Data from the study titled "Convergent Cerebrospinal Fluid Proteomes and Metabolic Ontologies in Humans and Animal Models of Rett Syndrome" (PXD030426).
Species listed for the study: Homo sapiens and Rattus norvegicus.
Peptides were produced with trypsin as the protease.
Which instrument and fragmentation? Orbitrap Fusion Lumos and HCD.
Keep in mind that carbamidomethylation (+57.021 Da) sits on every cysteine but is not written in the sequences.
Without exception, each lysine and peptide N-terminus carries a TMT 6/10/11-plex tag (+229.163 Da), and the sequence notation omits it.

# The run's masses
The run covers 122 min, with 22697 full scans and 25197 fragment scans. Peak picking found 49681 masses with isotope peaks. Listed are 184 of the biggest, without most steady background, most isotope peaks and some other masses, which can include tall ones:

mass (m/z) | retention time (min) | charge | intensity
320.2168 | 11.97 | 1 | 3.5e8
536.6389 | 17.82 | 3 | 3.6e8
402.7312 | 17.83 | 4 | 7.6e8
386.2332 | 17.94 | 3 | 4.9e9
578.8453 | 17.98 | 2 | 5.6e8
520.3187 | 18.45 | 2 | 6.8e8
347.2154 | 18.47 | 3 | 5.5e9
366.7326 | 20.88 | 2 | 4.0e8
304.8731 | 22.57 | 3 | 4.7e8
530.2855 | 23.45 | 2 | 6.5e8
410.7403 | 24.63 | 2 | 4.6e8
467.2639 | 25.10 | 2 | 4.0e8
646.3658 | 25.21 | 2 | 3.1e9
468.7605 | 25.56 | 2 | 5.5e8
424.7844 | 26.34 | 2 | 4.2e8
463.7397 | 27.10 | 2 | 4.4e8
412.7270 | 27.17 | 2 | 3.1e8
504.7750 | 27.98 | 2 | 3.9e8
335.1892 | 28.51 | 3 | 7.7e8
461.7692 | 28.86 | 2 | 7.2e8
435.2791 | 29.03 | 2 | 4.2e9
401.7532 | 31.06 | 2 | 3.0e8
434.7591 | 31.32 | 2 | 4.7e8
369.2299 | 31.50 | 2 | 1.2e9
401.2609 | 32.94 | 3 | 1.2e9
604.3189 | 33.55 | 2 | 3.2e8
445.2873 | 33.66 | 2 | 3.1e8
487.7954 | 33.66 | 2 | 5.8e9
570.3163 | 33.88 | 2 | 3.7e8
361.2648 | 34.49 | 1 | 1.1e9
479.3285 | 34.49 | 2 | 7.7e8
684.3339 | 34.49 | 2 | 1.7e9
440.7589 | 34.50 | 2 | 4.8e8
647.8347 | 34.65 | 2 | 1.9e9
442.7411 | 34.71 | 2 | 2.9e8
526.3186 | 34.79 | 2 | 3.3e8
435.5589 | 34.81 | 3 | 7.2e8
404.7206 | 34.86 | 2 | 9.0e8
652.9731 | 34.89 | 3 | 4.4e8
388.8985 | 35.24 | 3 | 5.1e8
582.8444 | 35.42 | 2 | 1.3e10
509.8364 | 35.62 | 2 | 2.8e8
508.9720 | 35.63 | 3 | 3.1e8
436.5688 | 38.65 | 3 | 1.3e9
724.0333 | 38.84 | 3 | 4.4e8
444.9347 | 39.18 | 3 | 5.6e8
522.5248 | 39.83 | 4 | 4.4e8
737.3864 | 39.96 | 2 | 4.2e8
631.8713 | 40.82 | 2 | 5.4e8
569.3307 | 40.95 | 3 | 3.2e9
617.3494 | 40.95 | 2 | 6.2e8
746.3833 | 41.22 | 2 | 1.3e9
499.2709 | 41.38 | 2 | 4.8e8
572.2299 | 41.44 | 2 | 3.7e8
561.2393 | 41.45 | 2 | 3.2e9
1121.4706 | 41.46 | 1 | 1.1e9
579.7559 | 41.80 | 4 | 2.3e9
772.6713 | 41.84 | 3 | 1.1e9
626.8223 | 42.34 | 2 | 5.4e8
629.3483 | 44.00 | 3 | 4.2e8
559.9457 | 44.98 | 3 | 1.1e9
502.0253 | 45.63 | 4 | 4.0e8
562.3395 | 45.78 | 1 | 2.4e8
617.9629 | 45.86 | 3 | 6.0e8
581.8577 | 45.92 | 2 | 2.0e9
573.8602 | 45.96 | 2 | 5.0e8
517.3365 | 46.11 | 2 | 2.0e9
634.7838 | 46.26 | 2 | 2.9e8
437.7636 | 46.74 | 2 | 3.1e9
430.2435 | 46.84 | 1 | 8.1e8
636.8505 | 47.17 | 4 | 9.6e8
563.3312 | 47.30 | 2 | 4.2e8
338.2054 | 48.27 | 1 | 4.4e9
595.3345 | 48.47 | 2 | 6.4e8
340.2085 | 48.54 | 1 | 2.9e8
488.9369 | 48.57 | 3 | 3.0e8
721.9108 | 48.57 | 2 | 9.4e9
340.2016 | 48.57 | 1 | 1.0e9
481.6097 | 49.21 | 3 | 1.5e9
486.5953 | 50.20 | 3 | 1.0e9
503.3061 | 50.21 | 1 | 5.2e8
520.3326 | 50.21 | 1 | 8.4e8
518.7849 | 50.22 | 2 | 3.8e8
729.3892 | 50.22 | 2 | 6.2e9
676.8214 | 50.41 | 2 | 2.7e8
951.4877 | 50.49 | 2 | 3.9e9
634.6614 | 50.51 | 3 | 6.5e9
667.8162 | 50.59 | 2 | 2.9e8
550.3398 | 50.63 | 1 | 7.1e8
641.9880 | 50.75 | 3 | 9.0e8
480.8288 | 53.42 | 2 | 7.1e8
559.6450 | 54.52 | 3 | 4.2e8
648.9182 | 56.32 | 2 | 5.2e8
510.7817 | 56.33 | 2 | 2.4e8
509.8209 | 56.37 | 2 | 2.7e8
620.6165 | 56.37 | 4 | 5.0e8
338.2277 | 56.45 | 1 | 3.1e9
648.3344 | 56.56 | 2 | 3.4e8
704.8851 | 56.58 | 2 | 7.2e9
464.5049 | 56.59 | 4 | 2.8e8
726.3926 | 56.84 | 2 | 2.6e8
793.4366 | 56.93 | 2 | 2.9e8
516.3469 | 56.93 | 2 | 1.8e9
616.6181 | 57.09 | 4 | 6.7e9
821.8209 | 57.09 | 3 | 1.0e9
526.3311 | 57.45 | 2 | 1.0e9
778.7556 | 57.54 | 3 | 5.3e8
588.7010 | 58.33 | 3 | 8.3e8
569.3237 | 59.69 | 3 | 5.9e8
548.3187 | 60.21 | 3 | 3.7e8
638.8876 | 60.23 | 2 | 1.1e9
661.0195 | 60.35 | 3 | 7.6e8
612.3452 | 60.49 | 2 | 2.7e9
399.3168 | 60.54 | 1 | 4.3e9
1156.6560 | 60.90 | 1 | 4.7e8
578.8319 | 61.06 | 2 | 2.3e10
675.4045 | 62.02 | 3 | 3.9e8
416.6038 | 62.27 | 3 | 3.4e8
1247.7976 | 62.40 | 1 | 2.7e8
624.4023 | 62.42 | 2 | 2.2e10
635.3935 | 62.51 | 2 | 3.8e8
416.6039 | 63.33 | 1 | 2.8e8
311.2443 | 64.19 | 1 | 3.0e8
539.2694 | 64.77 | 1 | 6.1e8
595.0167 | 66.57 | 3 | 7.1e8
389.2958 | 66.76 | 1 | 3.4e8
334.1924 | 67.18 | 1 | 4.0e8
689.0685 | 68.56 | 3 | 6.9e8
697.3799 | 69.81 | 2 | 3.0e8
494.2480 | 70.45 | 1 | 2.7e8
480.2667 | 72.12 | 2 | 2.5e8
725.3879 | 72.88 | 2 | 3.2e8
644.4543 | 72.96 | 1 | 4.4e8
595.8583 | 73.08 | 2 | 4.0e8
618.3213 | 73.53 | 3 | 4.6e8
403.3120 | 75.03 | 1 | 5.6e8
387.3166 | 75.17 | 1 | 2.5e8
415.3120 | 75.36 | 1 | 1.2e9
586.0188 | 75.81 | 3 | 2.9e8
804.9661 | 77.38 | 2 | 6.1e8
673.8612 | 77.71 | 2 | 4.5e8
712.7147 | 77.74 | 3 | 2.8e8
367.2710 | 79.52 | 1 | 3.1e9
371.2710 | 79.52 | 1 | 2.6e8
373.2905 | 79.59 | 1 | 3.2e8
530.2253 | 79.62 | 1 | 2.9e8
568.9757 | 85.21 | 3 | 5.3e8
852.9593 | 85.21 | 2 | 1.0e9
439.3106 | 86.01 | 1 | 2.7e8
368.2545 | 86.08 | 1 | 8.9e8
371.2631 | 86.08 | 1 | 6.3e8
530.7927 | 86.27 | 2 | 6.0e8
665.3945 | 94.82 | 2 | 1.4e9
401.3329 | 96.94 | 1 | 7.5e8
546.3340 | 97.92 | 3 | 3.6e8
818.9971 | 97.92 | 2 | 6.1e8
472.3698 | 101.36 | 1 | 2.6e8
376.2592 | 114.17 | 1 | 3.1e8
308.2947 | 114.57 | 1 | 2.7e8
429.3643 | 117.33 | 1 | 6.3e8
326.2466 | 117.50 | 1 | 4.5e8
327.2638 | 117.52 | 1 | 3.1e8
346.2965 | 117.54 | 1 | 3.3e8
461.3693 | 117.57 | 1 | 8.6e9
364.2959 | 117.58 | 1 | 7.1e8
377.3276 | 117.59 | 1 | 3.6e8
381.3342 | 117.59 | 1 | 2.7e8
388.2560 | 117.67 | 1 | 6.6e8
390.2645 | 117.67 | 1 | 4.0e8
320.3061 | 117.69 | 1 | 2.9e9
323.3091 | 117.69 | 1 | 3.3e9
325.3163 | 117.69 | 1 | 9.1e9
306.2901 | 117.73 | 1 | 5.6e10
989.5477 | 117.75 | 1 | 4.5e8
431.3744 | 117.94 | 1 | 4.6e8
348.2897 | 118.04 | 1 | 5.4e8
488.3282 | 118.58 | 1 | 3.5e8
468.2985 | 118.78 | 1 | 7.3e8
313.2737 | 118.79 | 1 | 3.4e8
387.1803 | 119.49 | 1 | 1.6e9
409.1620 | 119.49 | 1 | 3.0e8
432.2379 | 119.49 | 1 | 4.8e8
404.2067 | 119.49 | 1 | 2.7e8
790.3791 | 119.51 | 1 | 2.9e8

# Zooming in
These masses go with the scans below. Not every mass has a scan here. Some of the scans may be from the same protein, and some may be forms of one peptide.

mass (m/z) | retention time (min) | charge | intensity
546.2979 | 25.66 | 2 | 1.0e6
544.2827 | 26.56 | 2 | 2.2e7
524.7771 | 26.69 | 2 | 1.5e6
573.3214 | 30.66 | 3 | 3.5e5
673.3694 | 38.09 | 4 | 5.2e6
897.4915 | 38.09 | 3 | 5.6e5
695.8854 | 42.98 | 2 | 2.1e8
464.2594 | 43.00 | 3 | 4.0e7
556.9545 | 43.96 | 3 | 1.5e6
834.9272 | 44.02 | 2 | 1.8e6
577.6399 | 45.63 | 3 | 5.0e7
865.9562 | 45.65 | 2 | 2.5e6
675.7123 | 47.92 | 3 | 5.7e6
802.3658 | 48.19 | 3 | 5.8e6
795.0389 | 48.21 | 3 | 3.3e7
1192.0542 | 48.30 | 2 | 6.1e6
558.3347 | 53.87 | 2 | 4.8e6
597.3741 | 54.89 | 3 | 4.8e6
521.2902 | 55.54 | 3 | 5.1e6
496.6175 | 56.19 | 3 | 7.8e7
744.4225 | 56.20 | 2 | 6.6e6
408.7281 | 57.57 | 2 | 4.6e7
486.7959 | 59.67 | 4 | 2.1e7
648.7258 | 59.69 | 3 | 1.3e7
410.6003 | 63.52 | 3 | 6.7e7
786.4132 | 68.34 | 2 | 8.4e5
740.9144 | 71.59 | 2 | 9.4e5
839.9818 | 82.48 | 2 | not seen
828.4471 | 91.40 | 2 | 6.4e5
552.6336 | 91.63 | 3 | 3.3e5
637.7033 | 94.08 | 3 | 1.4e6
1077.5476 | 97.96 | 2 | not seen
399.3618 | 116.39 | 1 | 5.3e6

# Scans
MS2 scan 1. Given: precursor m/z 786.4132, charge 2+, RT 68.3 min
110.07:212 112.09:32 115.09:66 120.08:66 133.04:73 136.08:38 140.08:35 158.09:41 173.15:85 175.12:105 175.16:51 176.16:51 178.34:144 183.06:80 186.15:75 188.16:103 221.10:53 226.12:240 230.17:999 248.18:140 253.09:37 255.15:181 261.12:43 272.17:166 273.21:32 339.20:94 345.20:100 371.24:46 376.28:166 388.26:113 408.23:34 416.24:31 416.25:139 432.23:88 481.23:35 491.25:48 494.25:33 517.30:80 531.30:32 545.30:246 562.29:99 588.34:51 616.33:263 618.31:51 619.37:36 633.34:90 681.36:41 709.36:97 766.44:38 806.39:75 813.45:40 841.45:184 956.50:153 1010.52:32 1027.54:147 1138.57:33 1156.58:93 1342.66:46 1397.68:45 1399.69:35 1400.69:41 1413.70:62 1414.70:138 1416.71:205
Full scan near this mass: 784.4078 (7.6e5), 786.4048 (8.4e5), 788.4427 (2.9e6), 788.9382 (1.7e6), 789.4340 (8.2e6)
Proposed peptide: WEAPQISCVPR [near certain, 99%]
Assigned peaks: imm(R-17) at 112.09 | imm(C(cam)) at 133.04 | y1-17 at 158.09 | y1 at 175.12 | intact tag at 230.17 | y2-17 at 255.15 | y2 at 272.17 | int(PQI) at 339.20 | y3 at 371.24 | a1 at 388.26 | b1 at 416.25 | a2 at 517.30 | b2 at 545.30 | a3 at 588.34 | b3 at 616.33 | y5 at 618.31 | a5 at 813.45 | b5 at 841.45 | y8 at 956.50 | y9-17 at 1010.52 | y9 at 1027.54 | y10-18 at 1138.57 | y10 at 1156.58

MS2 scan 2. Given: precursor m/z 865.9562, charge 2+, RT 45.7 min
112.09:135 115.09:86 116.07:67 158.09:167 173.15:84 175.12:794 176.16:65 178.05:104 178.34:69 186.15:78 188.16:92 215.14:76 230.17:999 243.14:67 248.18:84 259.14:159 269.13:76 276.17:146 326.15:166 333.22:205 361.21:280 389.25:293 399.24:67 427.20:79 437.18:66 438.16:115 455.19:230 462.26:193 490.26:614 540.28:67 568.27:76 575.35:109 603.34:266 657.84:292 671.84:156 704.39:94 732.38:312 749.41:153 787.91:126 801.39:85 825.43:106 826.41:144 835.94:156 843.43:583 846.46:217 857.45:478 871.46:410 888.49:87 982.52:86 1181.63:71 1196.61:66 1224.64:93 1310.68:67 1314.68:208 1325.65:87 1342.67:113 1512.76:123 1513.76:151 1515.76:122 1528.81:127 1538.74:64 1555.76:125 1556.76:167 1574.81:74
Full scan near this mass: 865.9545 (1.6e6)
Proposed peptide: MELERPGGNEITR [near certain, 99%]
Assigned peaks: imm(R-17) at 112.09 | y1-17 at 158.09 | y1 at 175.12 | int(IT) at 215.14 | intact tag at 230.17 | int(EL) at 243.14 | y2-17 at 259.14 | y2 at 276.17 | int(PGGN) at 326.15 | a1 at 333.22 | b1 at 361.21 | y3 at 389.25 | int(LER) at 399.24 | int(PGGNE) at 455.19 | a2 at 462.26 | b2 at 490.26 | int(PGGNEI) at 568.27 | a3 at 575.35 | b3 at 603.34 | b10^2 at 671.84 | a4 at 704.39 | b4 at 732.38 | y8-18 at 825.43 | y8-17 at 826.41 | y8 at 843.43 | p-17^2 at 857.45 | b5-17 at 871.46 | b5 at 888.49 | y9-17 at 982.52 | b9-17 at 1196.61 | y11-17 at 1224.64 | a10 at 1314.68 | b10-17 at 1325.65 | b10 at 1342.67

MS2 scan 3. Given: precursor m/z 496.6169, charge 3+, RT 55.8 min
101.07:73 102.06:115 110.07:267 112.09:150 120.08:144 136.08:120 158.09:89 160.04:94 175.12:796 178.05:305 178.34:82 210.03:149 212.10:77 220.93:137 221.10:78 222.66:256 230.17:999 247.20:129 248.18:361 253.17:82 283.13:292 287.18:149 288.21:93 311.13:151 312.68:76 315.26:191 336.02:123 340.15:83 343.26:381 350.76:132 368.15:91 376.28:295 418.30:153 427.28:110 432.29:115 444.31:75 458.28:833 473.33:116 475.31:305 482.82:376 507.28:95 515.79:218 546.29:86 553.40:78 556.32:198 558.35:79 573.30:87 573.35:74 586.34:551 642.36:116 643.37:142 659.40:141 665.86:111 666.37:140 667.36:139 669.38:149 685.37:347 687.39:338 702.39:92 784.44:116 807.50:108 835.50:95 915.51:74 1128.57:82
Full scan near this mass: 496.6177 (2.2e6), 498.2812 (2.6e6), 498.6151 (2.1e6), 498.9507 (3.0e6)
Proposed peptide: IDQTVEELRR [near certain, 99%]
Assigned peaks: imm(Q) at 101.07 | imm(E) at 102.06 | imm(R-17) at 112.09 | y1-17 at 158.09 | y1 at 175.12 | y3^2 at 222.66 | intact tag at 230.17 | y4^2 at 287.18 | a1 at 315.26 | b1 at 343.26 | y3-17 at 427.28 | y3 at 444.31 | b2 at 458.28 | y8-17^2 at 507.28 | y8^2 at 515.79 | y4-17 at 556.32 | a3 at 558.35 | y9^2 at 573.30 | y4 at 573.35 | b3 at 586.34 | a4 at 659.40 | b4-18 at 669.38 | y5-17 at 685.37 | b4 at 687.39 | y5 at 702.39 | y6-17 at 784.44 | b6 at 915.51 | y9-17 at 1128.57

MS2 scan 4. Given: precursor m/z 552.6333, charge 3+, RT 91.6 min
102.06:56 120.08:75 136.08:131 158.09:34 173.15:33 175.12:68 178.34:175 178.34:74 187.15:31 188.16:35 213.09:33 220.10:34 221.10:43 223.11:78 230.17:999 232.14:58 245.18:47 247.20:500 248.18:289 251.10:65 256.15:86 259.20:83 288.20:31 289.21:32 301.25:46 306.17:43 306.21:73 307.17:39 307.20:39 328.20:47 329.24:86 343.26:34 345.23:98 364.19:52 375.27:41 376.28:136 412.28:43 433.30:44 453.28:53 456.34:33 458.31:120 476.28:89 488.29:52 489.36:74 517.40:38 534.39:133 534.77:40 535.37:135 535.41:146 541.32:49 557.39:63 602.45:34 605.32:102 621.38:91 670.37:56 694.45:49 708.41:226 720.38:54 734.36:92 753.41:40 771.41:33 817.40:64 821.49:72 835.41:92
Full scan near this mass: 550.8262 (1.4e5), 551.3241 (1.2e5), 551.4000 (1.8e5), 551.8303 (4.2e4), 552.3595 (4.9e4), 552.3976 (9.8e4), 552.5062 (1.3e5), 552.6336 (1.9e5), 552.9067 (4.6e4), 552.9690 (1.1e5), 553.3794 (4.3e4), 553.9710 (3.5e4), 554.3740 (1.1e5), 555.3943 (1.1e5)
Proposed peptide: VM[Oxidation]EETLSYLLGR [near certain, 99%]
Assigned peaks: imm(E) at 102.06 | imm(Y) at 136.08 | y1-17 at 158.09 | y1 at 175.12 | intact tag at 230.17 | y2 at 232.14 | a1 at 301.25 | y3-17 at 328.20 | b1 at 329.24 | y3 at 345.23 | int(LSY) at 364.19 | b2-64 at 412.28 | y4 at 458.31 | b2 at 476.28 | b3-64 at 541.32 | b3 at 605.32 | y5 at 621.38 | b4-64 at 670.37 | y6 at 708.41 | b4 at 734.36 | b5-64 at 771.41 | b5-18 at 817.40 | y7 at 821.49 | b5 at 835.41

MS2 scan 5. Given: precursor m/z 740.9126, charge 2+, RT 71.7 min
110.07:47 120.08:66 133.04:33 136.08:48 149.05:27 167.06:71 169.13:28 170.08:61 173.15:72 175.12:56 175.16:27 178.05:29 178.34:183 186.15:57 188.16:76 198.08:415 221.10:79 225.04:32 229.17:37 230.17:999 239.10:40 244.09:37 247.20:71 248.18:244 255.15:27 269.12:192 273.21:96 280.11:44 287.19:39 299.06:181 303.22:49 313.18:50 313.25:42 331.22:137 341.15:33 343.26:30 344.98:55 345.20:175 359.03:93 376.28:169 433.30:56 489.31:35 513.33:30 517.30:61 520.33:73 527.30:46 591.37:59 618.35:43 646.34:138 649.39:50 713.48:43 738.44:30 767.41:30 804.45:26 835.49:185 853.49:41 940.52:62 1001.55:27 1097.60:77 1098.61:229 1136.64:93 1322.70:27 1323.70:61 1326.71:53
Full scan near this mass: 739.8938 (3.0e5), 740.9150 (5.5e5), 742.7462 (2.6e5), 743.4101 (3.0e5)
Proposed peptide: DPVSGFCLK [very likely, 90%]
Assigned peaks: imm(F) at 120.08 | imm(C(cam)) at 133.04 | intact tag at 230.17 | b1 at 345.20 | y1 at 376.28 | a3 at 513.33 | y3 at 649.39 | y5 at 853.49 | y6 at 940.52 | y8 at 1136.64

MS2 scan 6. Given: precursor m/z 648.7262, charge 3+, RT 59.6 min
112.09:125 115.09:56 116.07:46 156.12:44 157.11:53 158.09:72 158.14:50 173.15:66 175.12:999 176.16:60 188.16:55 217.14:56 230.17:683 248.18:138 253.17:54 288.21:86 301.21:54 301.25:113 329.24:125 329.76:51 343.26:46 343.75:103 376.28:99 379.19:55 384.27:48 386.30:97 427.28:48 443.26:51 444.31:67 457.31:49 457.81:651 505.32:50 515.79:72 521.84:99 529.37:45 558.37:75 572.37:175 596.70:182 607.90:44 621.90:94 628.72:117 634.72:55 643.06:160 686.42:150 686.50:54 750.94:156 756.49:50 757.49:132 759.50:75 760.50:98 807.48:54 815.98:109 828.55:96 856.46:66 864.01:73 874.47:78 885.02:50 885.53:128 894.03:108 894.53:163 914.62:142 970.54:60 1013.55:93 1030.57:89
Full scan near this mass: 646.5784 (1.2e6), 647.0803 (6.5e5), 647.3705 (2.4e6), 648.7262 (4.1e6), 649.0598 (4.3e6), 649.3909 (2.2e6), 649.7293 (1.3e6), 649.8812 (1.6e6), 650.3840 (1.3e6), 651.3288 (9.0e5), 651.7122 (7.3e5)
Relative to scan 3, this peptide measures about 456.33 Da heavier. Shared peaks include that scan's y1, y3 and y8^2. Moved by the same mass: that scan's b2 to 914.62 (b4 here).
Proposed peptide: VKIDQTVEELRR [near certain, 99%]
Assigned peaks: imm(R-17) at 112.09 | y1-18 at 157.11 | y1-17 at 158.09 | y1 at 175.12 | intact tag at 230.17 | a1 at 301.25 | b1 at 329.24 | b2^2 at 343.75 | y3-17 at 427.28 | y3 at 444.31 | b4^2 at 457.81 | y8^2 at 515.79 | b5^2 at 521.84 | b6^2 at 572.37 | b7^2 at 621.90 | p-17^3 at 643.06 | b8^2 at 686.42 | b2 at 686.50 | b9^2 at 750.94 | b4 at 914.62 | y8-17 at 1013.55 | y8 at 1030.57

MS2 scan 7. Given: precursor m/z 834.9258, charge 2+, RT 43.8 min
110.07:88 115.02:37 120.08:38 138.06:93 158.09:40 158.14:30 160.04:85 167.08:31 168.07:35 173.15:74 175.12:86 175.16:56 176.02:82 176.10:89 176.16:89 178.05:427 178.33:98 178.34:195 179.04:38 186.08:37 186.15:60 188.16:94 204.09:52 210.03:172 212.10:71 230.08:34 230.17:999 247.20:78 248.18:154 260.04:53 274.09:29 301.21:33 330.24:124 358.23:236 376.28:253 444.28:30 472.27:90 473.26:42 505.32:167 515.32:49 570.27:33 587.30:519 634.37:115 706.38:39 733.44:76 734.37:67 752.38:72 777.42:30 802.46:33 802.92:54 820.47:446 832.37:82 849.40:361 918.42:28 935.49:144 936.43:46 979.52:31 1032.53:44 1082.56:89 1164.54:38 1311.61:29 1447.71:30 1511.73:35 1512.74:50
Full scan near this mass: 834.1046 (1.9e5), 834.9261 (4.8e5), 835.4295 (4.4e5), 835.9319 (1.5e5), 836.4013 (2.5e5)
Proposed peptide: QNDFN[Deamidated]SVEEK [near certain, 99%]
Assigned peaks: imm(F) at 120.08 | int(ND) at 230.08 | intact tag at 230.17 | a1 at 330.24 | b1 at 358.23 | y1 at 376.28 | a2 at 444.28 | b2 at 472.27 | y2 at 505.32 | b3-17 at 570.27 | b3 at 587.30 | y3 at 634.37 | a4 at 706.38 | y4 at 733.44 | b4 at 734.37 | y5-18 at 802.46 | y5 at 820.47 | b5-17 at 832.37 | b5 at 849.40 | b6-18 at 918.42 | y6 at 935.49 | b6 at 936.43 | y7 at 1082.56 | b8 at 1164.54

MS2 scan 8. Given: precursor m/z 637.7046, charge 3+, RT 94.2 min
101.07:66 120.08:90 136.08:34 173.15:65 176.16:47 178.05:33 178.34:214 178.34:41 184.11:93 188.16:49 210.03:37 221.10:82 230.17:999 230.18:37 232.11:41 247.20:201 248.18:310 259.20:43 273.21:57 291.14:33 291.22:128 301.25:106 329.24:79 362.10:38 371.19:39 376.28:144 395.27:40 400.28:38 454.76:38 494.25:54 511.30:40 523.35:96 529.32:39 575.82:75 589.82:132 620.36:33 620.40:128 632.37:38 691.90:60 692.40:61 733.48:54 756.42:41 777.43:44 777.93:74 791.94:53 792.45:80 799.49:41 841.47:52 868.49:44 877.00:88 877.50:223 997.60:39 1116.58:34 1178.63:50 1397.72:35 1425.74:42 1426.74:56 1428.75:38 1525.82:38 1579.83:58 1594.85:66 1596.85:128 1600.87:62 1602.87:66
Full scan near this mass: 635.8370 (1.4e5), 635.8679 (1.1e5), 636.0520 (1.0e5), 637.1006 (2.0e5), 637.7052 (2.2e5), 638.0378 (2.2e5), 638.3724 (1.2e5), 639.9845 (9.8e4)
Proposed peptide: VAEGTQVLELPFK with a sodium ion in place of a proton (+21.982 Da) (unlocalised) [very likely, 90%]
Assigned peaks: imm(Q) at 101.07 | imm(F) at 120.08 | intact tag at 230.17 | a1 at 301.25 | b1 at 329.24 | y1 at 376.28 | b2 at 400.28 | y2 at 523.35 | b3 at 529.32 | y3 at 620.40 | y10^2 at 691.90 | y10^2 iso1 at 692.40 | y4 at 733.48 | y11^2 at 756.42 | y12^2 at 791.94 | y12^2 iso1 at 792.45 | y6 at 997.60 | b9 at 1178.63

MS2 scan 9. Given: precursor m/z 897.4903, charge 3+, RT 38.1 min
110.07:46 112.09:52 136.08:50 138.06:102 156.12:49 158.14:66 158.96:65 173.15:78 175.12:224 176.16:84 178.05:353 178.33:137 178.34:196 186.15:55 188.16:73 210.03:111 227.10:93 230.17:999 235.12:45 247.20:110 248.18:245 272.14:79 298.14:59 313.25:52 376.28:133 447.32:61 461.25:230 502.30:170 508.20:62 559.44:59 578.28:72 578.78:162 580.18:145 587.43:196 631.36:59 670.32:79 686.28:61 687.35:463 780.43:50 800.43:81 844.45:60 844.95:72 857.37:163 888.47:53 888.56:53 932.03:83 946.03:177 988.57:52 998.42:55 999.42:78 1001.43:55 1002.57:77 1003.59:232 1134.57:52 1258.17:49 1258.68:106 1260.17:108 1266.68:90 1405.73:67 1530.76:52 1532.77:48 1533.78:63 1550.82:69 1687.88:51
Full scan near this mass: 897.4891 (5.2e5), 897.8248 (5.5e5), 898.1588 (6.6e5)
Proposed peptide: KATEDEGSEQKIPEATNR [near certain, 99%]
Assigned peaks: imm(R-17) at 112.09 | y1 at 175.12 | intact tag at 230.17 | y2-17 at 272.14 | int(PEA) at 298.14 | y4 at 461.25 | b5^2 at 502.30 | a1 at 559.44 | b1 at 587.43 | y6-17 at 670.32 | y6 at 687.35 | y7 at 800.43 | y13^2 at 844.45 | y13^2 iso1 at 844.95 | b4 at 888.56 | b11^2 at 946.03 | b12^2 at 1002.57 | b5 at 1003.59 | b17^2 at 1258.68 | b9 at 1405.73 | b10 at 1533.78 | y13 at 1687.88

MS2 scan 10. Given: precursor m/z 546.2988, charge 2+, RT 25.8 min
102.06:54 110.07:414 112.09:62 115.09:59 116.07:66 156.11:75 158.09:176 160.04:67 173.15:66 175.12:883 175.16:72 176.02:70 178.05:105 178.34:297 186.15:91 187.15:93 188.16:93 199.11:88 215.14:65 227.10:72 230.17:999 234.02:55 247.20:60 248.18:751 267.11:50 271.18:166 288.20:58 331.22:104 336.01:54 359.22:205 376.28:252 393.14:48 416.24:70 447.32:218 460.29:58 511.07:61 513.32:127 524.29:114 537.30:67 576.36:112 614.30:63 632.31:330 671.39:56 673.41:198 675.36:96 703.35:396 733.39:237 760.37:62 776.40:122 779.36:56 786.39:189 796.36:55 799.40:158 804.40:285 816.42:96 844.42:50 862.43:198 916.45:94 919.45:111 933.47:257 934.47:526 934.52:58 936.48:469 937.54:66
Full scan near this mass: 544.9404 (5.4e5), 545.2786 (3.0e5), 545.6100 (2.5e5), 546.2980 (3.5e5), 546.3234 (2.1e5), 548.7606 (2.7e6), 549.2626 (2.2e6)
Proposed peptide: Q[Deamidated]GESATLR [near certain, 99%]
Assigned peaks: imm(E) at 102.06 | imm(R-17) at 112.09 | y1-17 at 158.09 | y1 at 175.12 | intact tag at 230.17 | y2-17 at 271.18 | y2 at 288.20 | a1 at 331.22 | b1 at 359.22 | b2 at 416.24 | y4 at 460.29 | p-18^2 at 537.30 | b4-18 at 614.30 | b4 at 632.31 | a5 at 675.36 | b5 at 703.35 | y7 at 733.39 | a6 at 776.40 | b6-18 at 786.39 | b6 at 804.40

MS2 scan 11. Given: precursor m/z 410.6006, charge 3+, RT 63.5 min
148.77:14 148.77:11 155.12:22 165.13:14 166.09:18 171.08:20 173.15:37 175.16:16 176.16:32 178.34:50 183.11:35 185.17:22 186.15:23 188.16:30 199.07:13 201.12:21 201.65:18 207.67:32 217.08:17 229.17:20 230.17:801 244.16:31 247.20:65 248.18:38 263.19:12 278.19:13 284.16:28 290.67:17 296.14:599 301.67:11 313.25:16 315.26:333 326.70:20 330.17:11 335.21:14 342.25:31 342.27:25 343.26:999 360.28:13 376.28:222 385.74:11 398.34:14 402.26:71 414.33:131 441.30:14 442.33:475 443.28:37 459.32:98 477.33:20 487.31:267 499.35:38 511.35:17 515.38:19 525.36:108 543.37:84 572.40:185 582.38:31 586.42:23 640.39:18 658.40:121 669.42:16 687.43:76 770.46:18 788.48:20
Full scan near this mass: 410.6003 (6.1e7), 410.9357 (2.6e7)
Proposed peptide: unidentified

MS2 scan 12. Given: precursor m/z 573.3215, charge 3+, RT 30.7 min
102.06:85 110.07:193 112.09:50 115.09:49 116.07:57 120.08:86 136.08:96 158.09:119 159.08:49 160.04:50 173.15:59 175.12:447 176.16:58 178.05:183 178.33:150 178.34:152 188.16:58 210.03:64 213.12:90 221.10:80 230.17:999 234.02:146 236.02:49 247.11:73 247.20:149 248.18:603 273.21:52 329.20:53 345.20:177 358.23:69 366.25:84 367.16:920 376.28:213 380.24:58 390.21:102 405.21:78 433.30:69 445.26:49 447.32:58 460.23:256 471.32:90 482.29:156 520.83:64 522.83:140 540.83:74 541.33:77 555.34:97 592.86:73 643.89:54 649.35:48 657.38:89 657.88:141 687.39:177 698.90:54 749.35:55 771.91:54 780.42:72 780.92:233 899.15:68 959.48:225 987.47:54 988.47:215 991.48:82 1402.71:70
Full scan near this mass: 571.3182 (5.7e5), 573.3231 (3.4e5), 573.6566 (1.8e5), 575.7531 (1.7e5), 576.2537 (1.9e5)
Proposed peptide: DGKPIASGETER [near certain, 99%]
Assigned peaks: imm(E) at 102.06 | imm(R-17) at 112.09 | y1-17 at 158.09 | y1 at 175.12 | intact tag at 230.17 | b1 at 345.20 | b3^2 at 380.24 | y3 at 405.21 | b6^2 at 520.83 | b7-18^2 at 555.34 | b8^2 at 592.86 | b9^2 at 657.38 | b9^2 iso1 at 657.88 | y11^2 at 687.39 | b10-18^2 at 698.90 | y7 at 749.35 | y9 at 959.48

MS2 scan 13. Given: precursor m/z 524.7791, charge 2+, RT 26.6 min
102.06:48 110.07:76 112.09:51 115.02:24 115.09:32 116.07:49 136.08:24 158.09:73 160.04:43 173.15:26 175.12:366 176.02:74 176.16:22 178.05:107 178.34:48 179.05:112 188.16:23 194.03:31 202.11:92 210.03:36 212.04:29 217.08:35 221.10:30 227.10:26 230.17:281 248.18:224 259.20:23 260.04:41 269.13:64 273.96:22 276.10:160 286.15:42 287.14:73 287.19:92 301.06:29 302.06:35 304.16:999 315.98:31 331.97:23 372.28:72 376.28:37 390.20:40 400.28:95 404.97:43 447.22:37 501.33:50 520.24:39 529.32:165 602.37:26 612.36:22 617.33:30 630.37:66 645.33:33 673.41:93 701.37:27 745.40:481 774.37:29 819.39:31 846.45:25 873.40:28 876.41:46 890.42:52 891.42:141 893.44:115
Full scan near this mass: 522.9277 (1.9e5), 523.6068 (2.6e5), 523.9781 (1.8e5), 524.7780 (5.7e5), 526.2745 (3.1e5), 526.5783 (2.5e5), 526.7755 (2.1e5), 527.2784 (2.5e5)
Proposed peptide: GLETDER [near certain, 99%]
Assigned peaks: imm(E) at 102.06 | imm(R-17) at 112.09 | y1-17 at 158.09 | y1 at 175.12 | int(TD) at 217.08 | intact tag at 230.17 | a1 at 259.20 | y2-18 at 286.15 | y2-17 at 287.14 | b1 at 287.19 | y2 at 304.16 | a2 at 372.28 | b2 at 400.28 | a3 at 501.33 | y4 at 520.24 | b3 at 529.32 | a4 at 602.37 | b4-18 at 612.36 | b4 at 630.37 | b5 at 745.40

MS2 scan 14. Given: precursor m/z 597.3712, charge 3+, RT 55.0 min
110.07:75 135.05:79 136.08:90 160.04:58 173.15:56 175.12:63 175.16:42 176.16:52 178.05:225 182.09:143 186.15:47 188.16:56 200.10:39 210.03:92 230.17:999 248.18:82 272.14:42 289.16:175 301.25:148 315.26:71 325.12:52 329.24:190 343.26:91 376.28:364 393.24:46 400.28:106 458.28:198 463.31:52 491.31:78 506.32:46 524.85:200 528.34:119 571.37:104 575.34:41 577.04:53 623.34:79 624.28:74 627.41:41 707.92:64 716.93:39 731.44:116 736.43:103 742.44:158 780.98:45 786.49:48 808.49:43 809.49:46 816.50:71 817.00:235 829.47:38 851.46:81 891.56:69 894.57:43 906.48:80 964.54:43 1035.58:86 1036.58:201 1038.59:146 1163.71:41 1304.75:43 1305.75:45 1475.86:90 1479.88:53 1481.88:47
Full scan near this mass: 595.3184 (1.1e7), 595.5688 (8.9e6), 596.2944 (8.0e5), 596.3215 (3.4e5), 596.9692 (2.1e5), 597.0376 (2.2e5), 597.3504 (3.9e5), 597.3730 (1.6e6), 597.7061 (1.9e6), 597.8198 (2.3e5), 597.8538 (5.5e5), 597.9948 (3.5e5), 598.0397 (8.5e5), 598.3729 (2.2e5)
Proposed peptide: VAQVDSLKDK [near certain, 99%]
Assigned peaks: intact tag at 230.17 | a1 at 301.25 | b1 at 329.24 | y1 at 376.28 | b2 at 400.28 | y2 at 491.31 | y5^2 at 524.85 | b3 at 528.34 | b4 at 627.41 | b9^2 at 707.92 | y9^2 at 731.44 | b5 at 742.44 | b6 at 829.47 | y6 at 1163.71

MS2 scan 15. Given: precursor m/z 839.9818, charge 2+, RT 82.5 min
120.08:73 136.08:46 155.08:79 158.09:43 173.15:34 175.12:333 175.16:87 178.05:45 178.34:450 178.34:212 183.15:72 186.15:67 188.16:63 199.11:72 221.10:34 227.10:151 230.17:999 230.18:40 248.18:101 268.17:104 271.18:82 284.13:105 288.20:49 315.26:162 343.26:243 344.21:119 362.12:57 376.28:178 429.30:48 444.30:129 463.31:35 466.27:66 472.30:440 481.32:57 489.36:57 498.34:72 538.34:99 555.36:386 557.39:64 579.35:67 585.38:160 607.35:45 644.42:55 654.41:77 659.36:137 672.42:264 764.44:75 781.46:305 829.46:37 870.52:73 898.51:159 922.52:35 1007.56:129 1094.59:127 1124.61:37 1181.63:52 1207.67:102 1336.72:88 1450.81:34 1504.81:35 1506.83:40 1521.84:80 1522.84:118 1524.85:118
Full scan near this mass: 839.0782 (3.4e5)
Proposed peptide: LELSPEPEGPLLR [near certain, 99%]
Assigned peaks: int(GP) at 155.08 | y1-17 at 158.09 | y1 at 175.12 | int(PE-28) at 199.11 | int(PE) at 227.10 | intact tag at 230.17 | int(GPL) at 268.17 | y2-17 at 271.18 | int(PEG) at 284.13 | y2 at 288.20 | a1 at 315.26 | b1 at 343.26 | a2 at 444.30 | b2 at 472.30 | y4-17 at 481.32 | y4 at 498.34 | y5-17 at 538.34 | y5 at 555.36 | a3 at 557.39 | b3 at 585.38 | int(PEGPLL) at 607.35 | a4 at 644.42 | b4-18 at 654.41 | b4 at 672.42 | y7-17 at 764.44 | y7 at 781.46 | a6 at 870.52 | b6 at 898.51 | y9 at 1007.56 | y10 at 1094.59 | b8 at 1124.61 | b9 at 1181.63 | y11 at 1207.67 | y12 at 1336.72

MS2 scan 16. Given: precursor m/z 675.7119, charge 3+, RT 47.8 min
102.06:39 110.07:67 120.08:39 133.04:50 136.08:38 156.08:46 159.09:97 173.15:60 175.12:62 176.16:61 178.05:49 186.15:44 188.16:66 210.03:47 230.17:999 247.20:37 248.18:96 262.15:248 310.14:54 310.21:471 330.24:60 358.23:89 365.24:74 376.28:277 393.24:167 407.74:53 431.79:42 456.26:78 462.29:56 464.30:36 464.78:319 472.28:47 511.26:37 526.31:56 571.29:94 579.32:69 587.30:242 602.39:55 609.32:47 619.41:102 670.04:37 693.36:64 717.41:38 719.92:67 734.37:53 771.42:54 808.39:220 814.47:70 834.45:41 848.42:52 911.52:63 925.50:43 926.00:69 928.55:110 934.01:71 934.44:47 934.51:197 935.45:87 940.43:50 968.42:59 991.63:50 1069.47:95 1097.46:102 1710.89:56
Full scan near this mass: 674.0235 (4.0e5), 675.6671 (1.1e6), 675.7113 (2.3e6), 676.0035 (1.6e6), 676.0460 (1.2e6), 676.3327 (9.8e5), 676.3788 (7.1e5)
Compared with scan 7, the neutral mass is about 356.28 Da heavier. Recurring here: scan 7's b1, b2, b3, b4 and y1.
Proposed peptide: QNDFNSVEEKK [near certain, 99%]
Assigned peaks: imm(E) at 102.06 | imm(F) at 120.08 | intact tag at 230.17 | a1 at 330.24 | b1 at 358.23 | y1 at 376.28 | y3^2 at 431.79 | b2 at 472.28 | b3 at 587.30 | p-17^3 at 670.04 | y8^2 at 719.92 | b4 at 734.37 | b5 at 848.42 | b6 at 935.45 | y4 at 991.63

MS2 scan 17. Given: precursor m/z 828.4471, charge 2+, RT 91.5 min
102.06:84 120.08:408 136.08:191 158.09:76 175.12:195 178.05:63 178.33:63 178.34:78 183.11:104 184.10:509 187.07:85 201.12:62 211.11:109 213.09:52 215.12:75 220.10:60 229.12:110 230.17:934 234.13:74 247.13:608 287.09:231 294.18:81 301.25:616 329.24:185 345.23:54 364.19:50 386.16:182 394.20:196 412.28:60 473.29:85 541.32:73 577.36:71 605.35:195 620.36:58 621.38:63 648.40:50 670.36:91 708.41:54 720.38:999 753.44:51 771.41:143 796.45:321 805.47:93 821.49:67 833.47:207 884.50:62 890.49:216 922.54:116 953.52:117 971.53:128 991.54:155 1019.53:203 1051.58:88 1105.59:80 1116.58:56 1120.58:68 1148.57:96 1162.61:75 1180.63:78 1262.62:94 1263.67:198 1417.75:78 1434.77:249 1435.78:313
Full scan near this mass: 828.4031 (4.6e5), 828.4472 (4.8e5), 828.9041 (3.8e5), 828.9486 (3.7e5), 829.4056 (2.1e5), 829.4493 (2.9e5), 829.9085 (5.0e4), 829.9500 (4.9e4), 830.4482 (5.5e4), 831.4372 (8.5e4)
Same neutral mass as scan 4, at another charge and at about the same time. The peaks in common include scan 4's b1, y1, y3, y5, y6 and y7.
Proposed peptide: VM[Oxidation]EETLSYLLGR [near certain, 99%]
Assigned peaks: imm(E) at 102.06 | imm(Y) at 136.08 | y1-17 at 158.09 | y1 at 175.12 | y2-17 at 215.12 | intact tag at 230.17 | a1 at 301.25 | b1 at 329.24 | y3 at 345.23 | b2-64 at 412.28 | b3-64 at 541.32 | y5 at 621.38 | b4-64 at 670.36 | y6 at 708.41 | b5-64 at 771.41 | p-64^2 at 796.45 | y7 at 821.49 | b6-64 at 884.50 | y8 at 922.54 | b7-64 at 971.53 | y9 at 1051.58 | y10-18 at 1162.61 | y10 at 1180.63 | y11-64 at 1263.67

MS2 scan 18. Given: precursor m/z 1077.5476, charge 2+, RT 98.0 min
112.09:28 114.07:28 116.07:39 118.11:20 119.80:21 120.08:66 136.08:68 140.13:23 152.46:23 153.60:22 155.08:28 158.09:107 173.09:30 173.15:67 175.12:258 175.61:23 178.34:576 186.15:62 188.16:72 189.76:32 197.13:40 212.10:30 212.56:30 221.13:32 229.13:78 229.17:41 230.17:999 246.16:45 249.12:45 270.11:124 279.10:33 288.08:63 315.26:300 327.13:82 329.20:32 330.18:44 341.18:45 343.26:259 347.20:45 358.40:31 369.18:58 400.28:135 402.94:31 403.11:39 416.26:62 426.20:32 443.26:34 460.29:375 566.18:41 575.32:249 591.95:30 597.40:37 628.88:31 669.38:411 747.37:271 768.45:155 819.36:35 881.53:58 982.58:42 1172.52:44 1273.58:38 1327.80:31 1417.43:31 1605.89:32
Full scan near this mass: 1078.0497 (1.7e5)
Proposed peptide: IGPGDVLTFYDGDDLTAR [near certain, 99%]
Assigned peaks: imm(R-17) at 112.09 | imm(F) at 120.08 | imm(Y) at 136.08 | int(GP) at 155.08 | y1-17 at 158.09 | int(TA) at 173.09 | y1 at 175.12 | int(GPG) at 212.10 | int(TF-28) at 221.13 | y2-17 at 229.13 | intact tag at 230.17 | y2 at 246.16 | int(TF) at 249.12 | int(PGD) at 270.11 | int(YD) at 279.10 | int(DGD) at 288.08 | a1 at 315.26 | int(GPGD) at 327.13 | y3-18 at 329.20 | y3-17 at 330.18 | b1 at 343.26 | y3 at 347.20 | int(PGDV) at 369.18 | b2 at 400.28 | int(DGDD) at 403.11 | y4-17 at 443.26 | y4 at 460.29 | y5 at 575.32 | b5 at 669.38 | y7 at 747.37 | b6 at 768.45 | b7 at 881.53 | b8 at 982.58 | y10 at 1172.52 | y11 at 1273.58

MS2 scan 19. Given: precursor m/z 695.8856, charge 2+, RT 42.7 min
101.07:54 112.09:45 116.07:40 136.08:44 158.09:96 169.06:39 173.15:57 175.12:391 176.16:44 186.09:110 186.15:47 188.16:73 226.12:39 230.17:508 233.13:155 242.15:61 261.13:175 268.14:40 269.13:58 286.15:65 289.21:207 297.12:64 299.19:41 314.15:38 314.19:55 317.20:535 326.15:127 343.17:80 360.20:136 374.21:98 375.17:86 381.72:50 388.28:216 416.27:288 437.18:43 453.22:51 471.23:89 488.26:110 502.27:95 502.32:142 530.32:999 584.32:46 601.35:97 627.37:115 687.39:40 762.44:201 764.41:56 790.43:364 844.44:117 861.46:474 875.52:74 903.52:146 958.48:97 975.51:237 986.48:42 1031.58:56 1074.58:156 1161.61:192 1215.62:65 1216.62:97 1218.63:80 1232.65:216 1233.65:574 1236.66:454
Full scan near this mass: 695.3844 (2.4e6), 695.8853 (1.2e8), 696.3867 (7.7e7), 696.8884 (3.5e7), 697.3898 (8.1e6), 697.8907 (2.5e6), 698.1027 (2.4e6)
Proposed peptide: SVNPYLQGQR [near certain, 99%]
Assigned peaks: imm(Q) at 101.07 | imm(R-17) at 112.09 | imm(Y) at 136.08 | y1-17 at 158.09 | y1 at 175.12 | int(QG) at 186.09 | intact tag at 230.17 | int(PY-28) at 233.13 | int(LQ) at 242.15 | int(PY) at 261.13 | y2-17 at 286.15 | a1 at 289.21 | int(QGQ) at 314.15 | b1 at 317.20 | y3-17 at 343.17 | y3 at 360.20 | int(PYL) at 374.21 | int(NPY) at 375.17 | a2 at 388.28 | b2 at 416.27 | y4-17 at 471.23 | y4 at 488.26 | int(PYLQ) at 502.27 | a3 at 502.32 | b3 at 530.32 | y5-17 at 584.32 | y5 at 601.35 | b4 at 627.37 | a5 at 762.44 | y6 at 764.41 | b5 at 790.43 | y7-17 at 844.44 | y7 at 861.46 | a6 at 875.52 | b6 at 903.52 | y8-17 at 958.48 | y8 at 975.51 | b7 at 1031.58 | y9 at 1074.58

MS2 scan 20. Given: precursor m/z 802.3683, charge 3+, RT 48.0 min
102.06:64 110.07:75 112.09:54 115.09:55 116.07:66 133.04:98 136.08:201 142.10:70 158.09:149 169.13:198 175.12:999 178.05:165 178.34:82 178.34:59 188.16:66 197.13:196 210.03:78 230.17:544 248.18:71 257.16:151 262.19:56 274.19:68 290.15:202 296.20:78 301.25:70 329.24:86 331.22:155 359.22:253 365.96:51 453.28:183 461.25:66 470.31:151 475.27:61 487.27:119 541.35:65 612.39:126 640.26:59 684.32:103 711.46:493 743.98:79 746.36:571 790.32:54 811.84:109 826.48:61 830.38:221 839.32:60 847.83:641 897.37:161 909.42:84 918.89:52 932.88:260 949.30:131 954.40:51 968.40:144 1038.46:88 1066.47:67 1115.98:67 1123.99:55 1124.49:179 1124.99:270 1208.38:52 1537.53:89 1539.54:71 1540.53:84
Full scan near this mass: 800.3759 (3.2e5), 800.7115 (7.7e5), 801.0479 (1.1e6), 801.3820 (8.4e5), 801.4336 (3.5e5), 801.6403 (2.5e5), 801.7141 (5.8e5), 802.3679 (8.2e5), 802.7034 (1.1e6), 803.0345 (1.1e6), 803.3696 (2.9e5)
Proposed peptide: unknown

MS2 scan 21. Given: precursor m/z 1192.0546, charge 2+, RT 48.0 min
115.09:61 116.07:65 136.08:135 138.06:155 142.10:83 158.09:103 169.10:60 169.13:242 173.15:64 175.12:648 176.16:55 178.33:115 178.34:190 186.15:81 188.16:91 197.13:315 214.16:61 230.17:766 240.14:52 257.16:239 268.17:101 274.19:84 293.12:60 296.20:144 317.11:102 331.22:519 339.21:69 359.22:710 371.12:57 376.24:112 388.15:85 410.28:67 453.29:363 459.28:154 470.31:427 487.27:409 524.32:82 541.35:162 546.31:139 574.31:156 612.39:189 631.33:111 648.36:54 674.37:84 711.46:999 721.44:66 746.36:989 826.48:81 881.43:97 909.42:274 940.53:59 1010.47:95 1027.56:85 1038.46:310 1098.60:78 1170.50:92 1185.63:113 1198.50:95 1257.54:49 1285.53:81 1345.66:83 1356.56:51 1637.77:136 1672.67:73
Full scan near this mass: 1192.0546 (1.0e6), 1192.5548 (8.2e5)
Proposed peptide: EQSGDYECSASNDVAAPVVR [near certain, 99%]
Assigned peaks: imm(Y) at 136.08 | y1-17 at 158.09 | int(AP) at 169.10 | int(PV-28) at 169.13 | y1 at 175.12 | int(PV) at 197.13 | intact tag at 230.17 | int(AAP) at 240.14 | y2-17 at 257.16 | int(APV) at 268.17 | y2 at 274.19 | int(YE) at 293.12 | int(PVV) at 296.20 | int(SND) at 317.11 | a1 at 331.22 | int(VAAP) at 339.21 | b1 at 359.22 | int(QSGD) at 388.15 | y4-17 at 453.29 | a2 at 459.28 | y4 at 470.31 | b2 at 487.27 | y5-17 at 524.32 | y5 at 541.35 | a3 at 546.31 | b3 at 574.31 | y6 at 612.39 | b4 at 631.33 | y7 at 711.46 | b5 at 746.36 | y8 at 826.48 | a6 at 881.43 | b6 at 909.42 | y9 at 940.53 | a7 at 1010.47 | y10 at 1027.56 | b7 at 1038.46 | y11 at 1098.60 | a8 at 1170.50 | y12 at 1185.63 | b8 at 1198.50 | a9 at 1257.54 | b9 at 1285.53 | y13 at 1345.66 | b10 at 1356.56 | y15 at 1637.77 | b13 at 1672.67

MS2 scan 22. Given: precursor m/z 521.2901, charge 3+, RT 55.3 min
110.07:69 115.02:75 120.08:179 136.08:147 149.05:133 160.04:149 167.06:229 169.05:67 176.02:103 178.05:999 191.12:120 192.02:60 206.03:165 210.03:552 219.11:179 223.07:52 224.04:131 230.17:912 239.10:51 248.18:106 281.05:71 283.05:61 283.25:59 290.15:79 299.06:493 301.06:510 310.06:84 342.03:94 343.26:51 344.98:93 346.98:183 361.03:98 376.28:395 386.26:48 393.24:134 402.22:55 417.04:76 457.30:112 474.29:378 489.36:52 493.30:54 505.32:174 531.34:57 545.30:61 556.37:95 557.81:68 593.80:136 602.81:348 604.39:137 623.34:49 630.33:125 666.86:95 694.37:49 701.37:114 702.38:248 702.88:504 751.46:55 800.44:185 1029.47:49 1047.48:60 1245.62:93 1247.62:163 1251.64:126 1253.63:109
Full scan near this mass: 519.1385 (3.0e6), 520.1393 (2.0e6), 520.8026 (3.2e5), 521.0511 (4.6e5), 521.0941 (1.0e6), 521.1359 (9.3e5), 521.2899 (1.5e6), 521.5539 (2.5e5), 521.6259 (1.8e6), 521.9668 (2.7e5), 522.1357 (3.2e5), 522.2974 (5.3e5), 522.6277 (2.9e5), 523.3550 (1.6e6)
Proposed peptide: unknown

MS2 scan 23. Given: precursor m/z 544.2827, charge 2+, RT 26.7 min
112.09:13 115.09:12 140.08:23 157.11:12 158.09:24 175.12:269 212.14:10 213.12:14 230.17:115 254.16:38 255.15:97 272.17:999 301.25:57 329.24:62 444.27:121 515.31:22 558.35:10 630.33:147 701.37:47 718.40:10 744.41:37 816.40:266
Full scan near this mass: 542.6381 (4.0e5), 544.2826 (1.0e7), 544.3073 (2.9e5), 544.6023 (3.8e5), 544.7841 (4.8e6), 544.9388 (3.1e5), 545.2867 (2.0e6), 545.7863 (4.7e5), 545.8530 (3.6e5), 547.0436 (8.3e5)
Proposed peptide: VDADADPR [near certain, 99%]
Assigned peaks: imm(R-17) at 112.09 | y1-18 at 157.11 | y1-17 at 158.09 | y1 at 175.12 | intact tag at 230.17 | y2-18 at 254.16 | y2-17 at 255.15 | y2 at 272.17 | a1 at 301.25 | b1 at 329.24 | b2 at 444.27 | b3 at 515.31 | b4 at 630.33 | b5 at 701.37 | b6 at 816.40

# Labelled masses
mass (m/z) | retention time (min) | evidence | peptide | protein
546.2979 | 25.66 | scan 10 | Q[Deamidated]GESATLR | NTM (or a close relative)
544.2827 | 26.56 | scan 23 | VDADADPR | CD14
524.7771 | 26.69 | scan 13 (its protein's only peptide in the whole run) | GLETDER | PDGFRB (rests on one peptide)
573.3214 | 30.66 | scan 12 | DGKPIASGETER | HMCN1
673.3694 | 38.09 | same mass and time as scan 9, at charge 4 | KATEDEGSEQKIPEATNR | SERPINC1
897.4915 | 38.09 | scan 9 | KATEDEGSEQKIPEATNR | SERPINC1
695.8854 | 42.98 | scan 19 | SVNPYLQGQR | SCG5 (or a close relative)
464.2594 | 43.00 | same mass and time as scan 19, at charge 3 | SVNPYLQGQR | SCG5 (or a close relative)
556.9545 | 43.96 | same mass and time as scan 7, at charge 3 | QNDFN[Deamidated]SVEEK | C7
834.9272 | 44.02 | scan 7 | QNDFN[Deamidated]SVEEK | C7
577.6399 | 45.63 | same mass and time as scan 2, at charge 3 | MELERPGGNEITR | FGA
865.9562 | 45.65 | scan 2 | MELERPGGNEITR | FGA
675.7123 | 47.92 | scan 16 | QNDFNSVEEKK | C7
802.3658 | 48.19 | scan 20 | not assigned | -
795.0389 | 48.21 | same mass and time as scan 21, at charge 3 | EQSGDYECSASNDVAAPVVR | NTM
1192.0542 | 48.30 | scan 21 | EQSGDYECSASNDVAAPVVR | NTM
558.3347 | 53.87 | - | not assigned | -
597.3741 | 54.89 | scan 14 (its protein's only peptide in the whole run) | VAQVDSLKDK | CYTL1 (rests on one peptide)
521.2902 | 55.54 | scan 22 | not assigned | -
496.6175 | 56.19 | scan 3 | IDQTVEELRR | APOA4
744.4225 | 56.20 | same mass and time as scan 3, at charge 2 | IDQTVEELRR | APOA4
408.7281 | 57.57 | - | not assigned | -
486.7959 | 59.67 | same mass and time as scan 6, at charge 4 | VKIDQTVEELRR | APOA4
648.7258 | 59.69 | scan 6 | VKIDQTVEELRR | APOA4
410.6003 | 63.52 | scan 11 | not assigned | -
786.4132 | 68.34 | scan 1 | WEAPQISCVPR | BCAN
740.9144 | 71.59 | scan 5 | DPVSGFCLK | HMCN1
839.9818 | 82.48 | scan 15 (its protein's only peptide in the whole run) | LELSPEPEGPLLR | MFRP (rests on one peptide)
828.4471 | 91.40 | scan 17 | VM[Oxidation]EETLSYLLGR | ARG1
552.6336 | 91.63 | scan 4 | VM[Oxidation]EETLSYLLGR | ARG1
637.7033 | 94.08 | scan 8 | VAEGTQVLELPFK with a sodium ion in place of a proton (+21.982 Da) (unlocalised) | SERPINC1
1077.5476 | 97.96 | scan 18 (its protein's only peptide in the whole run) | IGPGDVLTFYDGDDLTAR | SEZ6 (rests on one peptide)
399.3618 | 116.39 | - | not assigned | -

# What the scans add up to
- Scans 3 and 6: 2 peptides of Apolipoprotein A-IV (APOA4, P06727, Homo sapiens). These scans cover residues 210-221 of its 396 residues.
- Scans 5 and 12: 2 peptides of Hemicentin-1 (HMCN1, Q96RW7, Homo sapiens). These scans cover residues 3283-3294 and 5510-5518 of its 5635 residues.
- Scans 7 and 16: 2 peptides of Complement component C7 (C7, P10643, Homo sapiens). These scans cover residues 326-336 of its 843 residues.
- Scans 8 and 9: 2 peptides of Antithrombin-III (SERPINC1, P01008, Homo sapiens). These scans cover residues 61-78 and 295-307 of its 464 residues.
- Scans 10 and 21: 2 peptides of Neurotrimin (NTM, Q9P121, Homo sapiens). These scans cover residues 49-56 and 194-213 of its 344 residues. 1 of the peptides could also come from a close relative.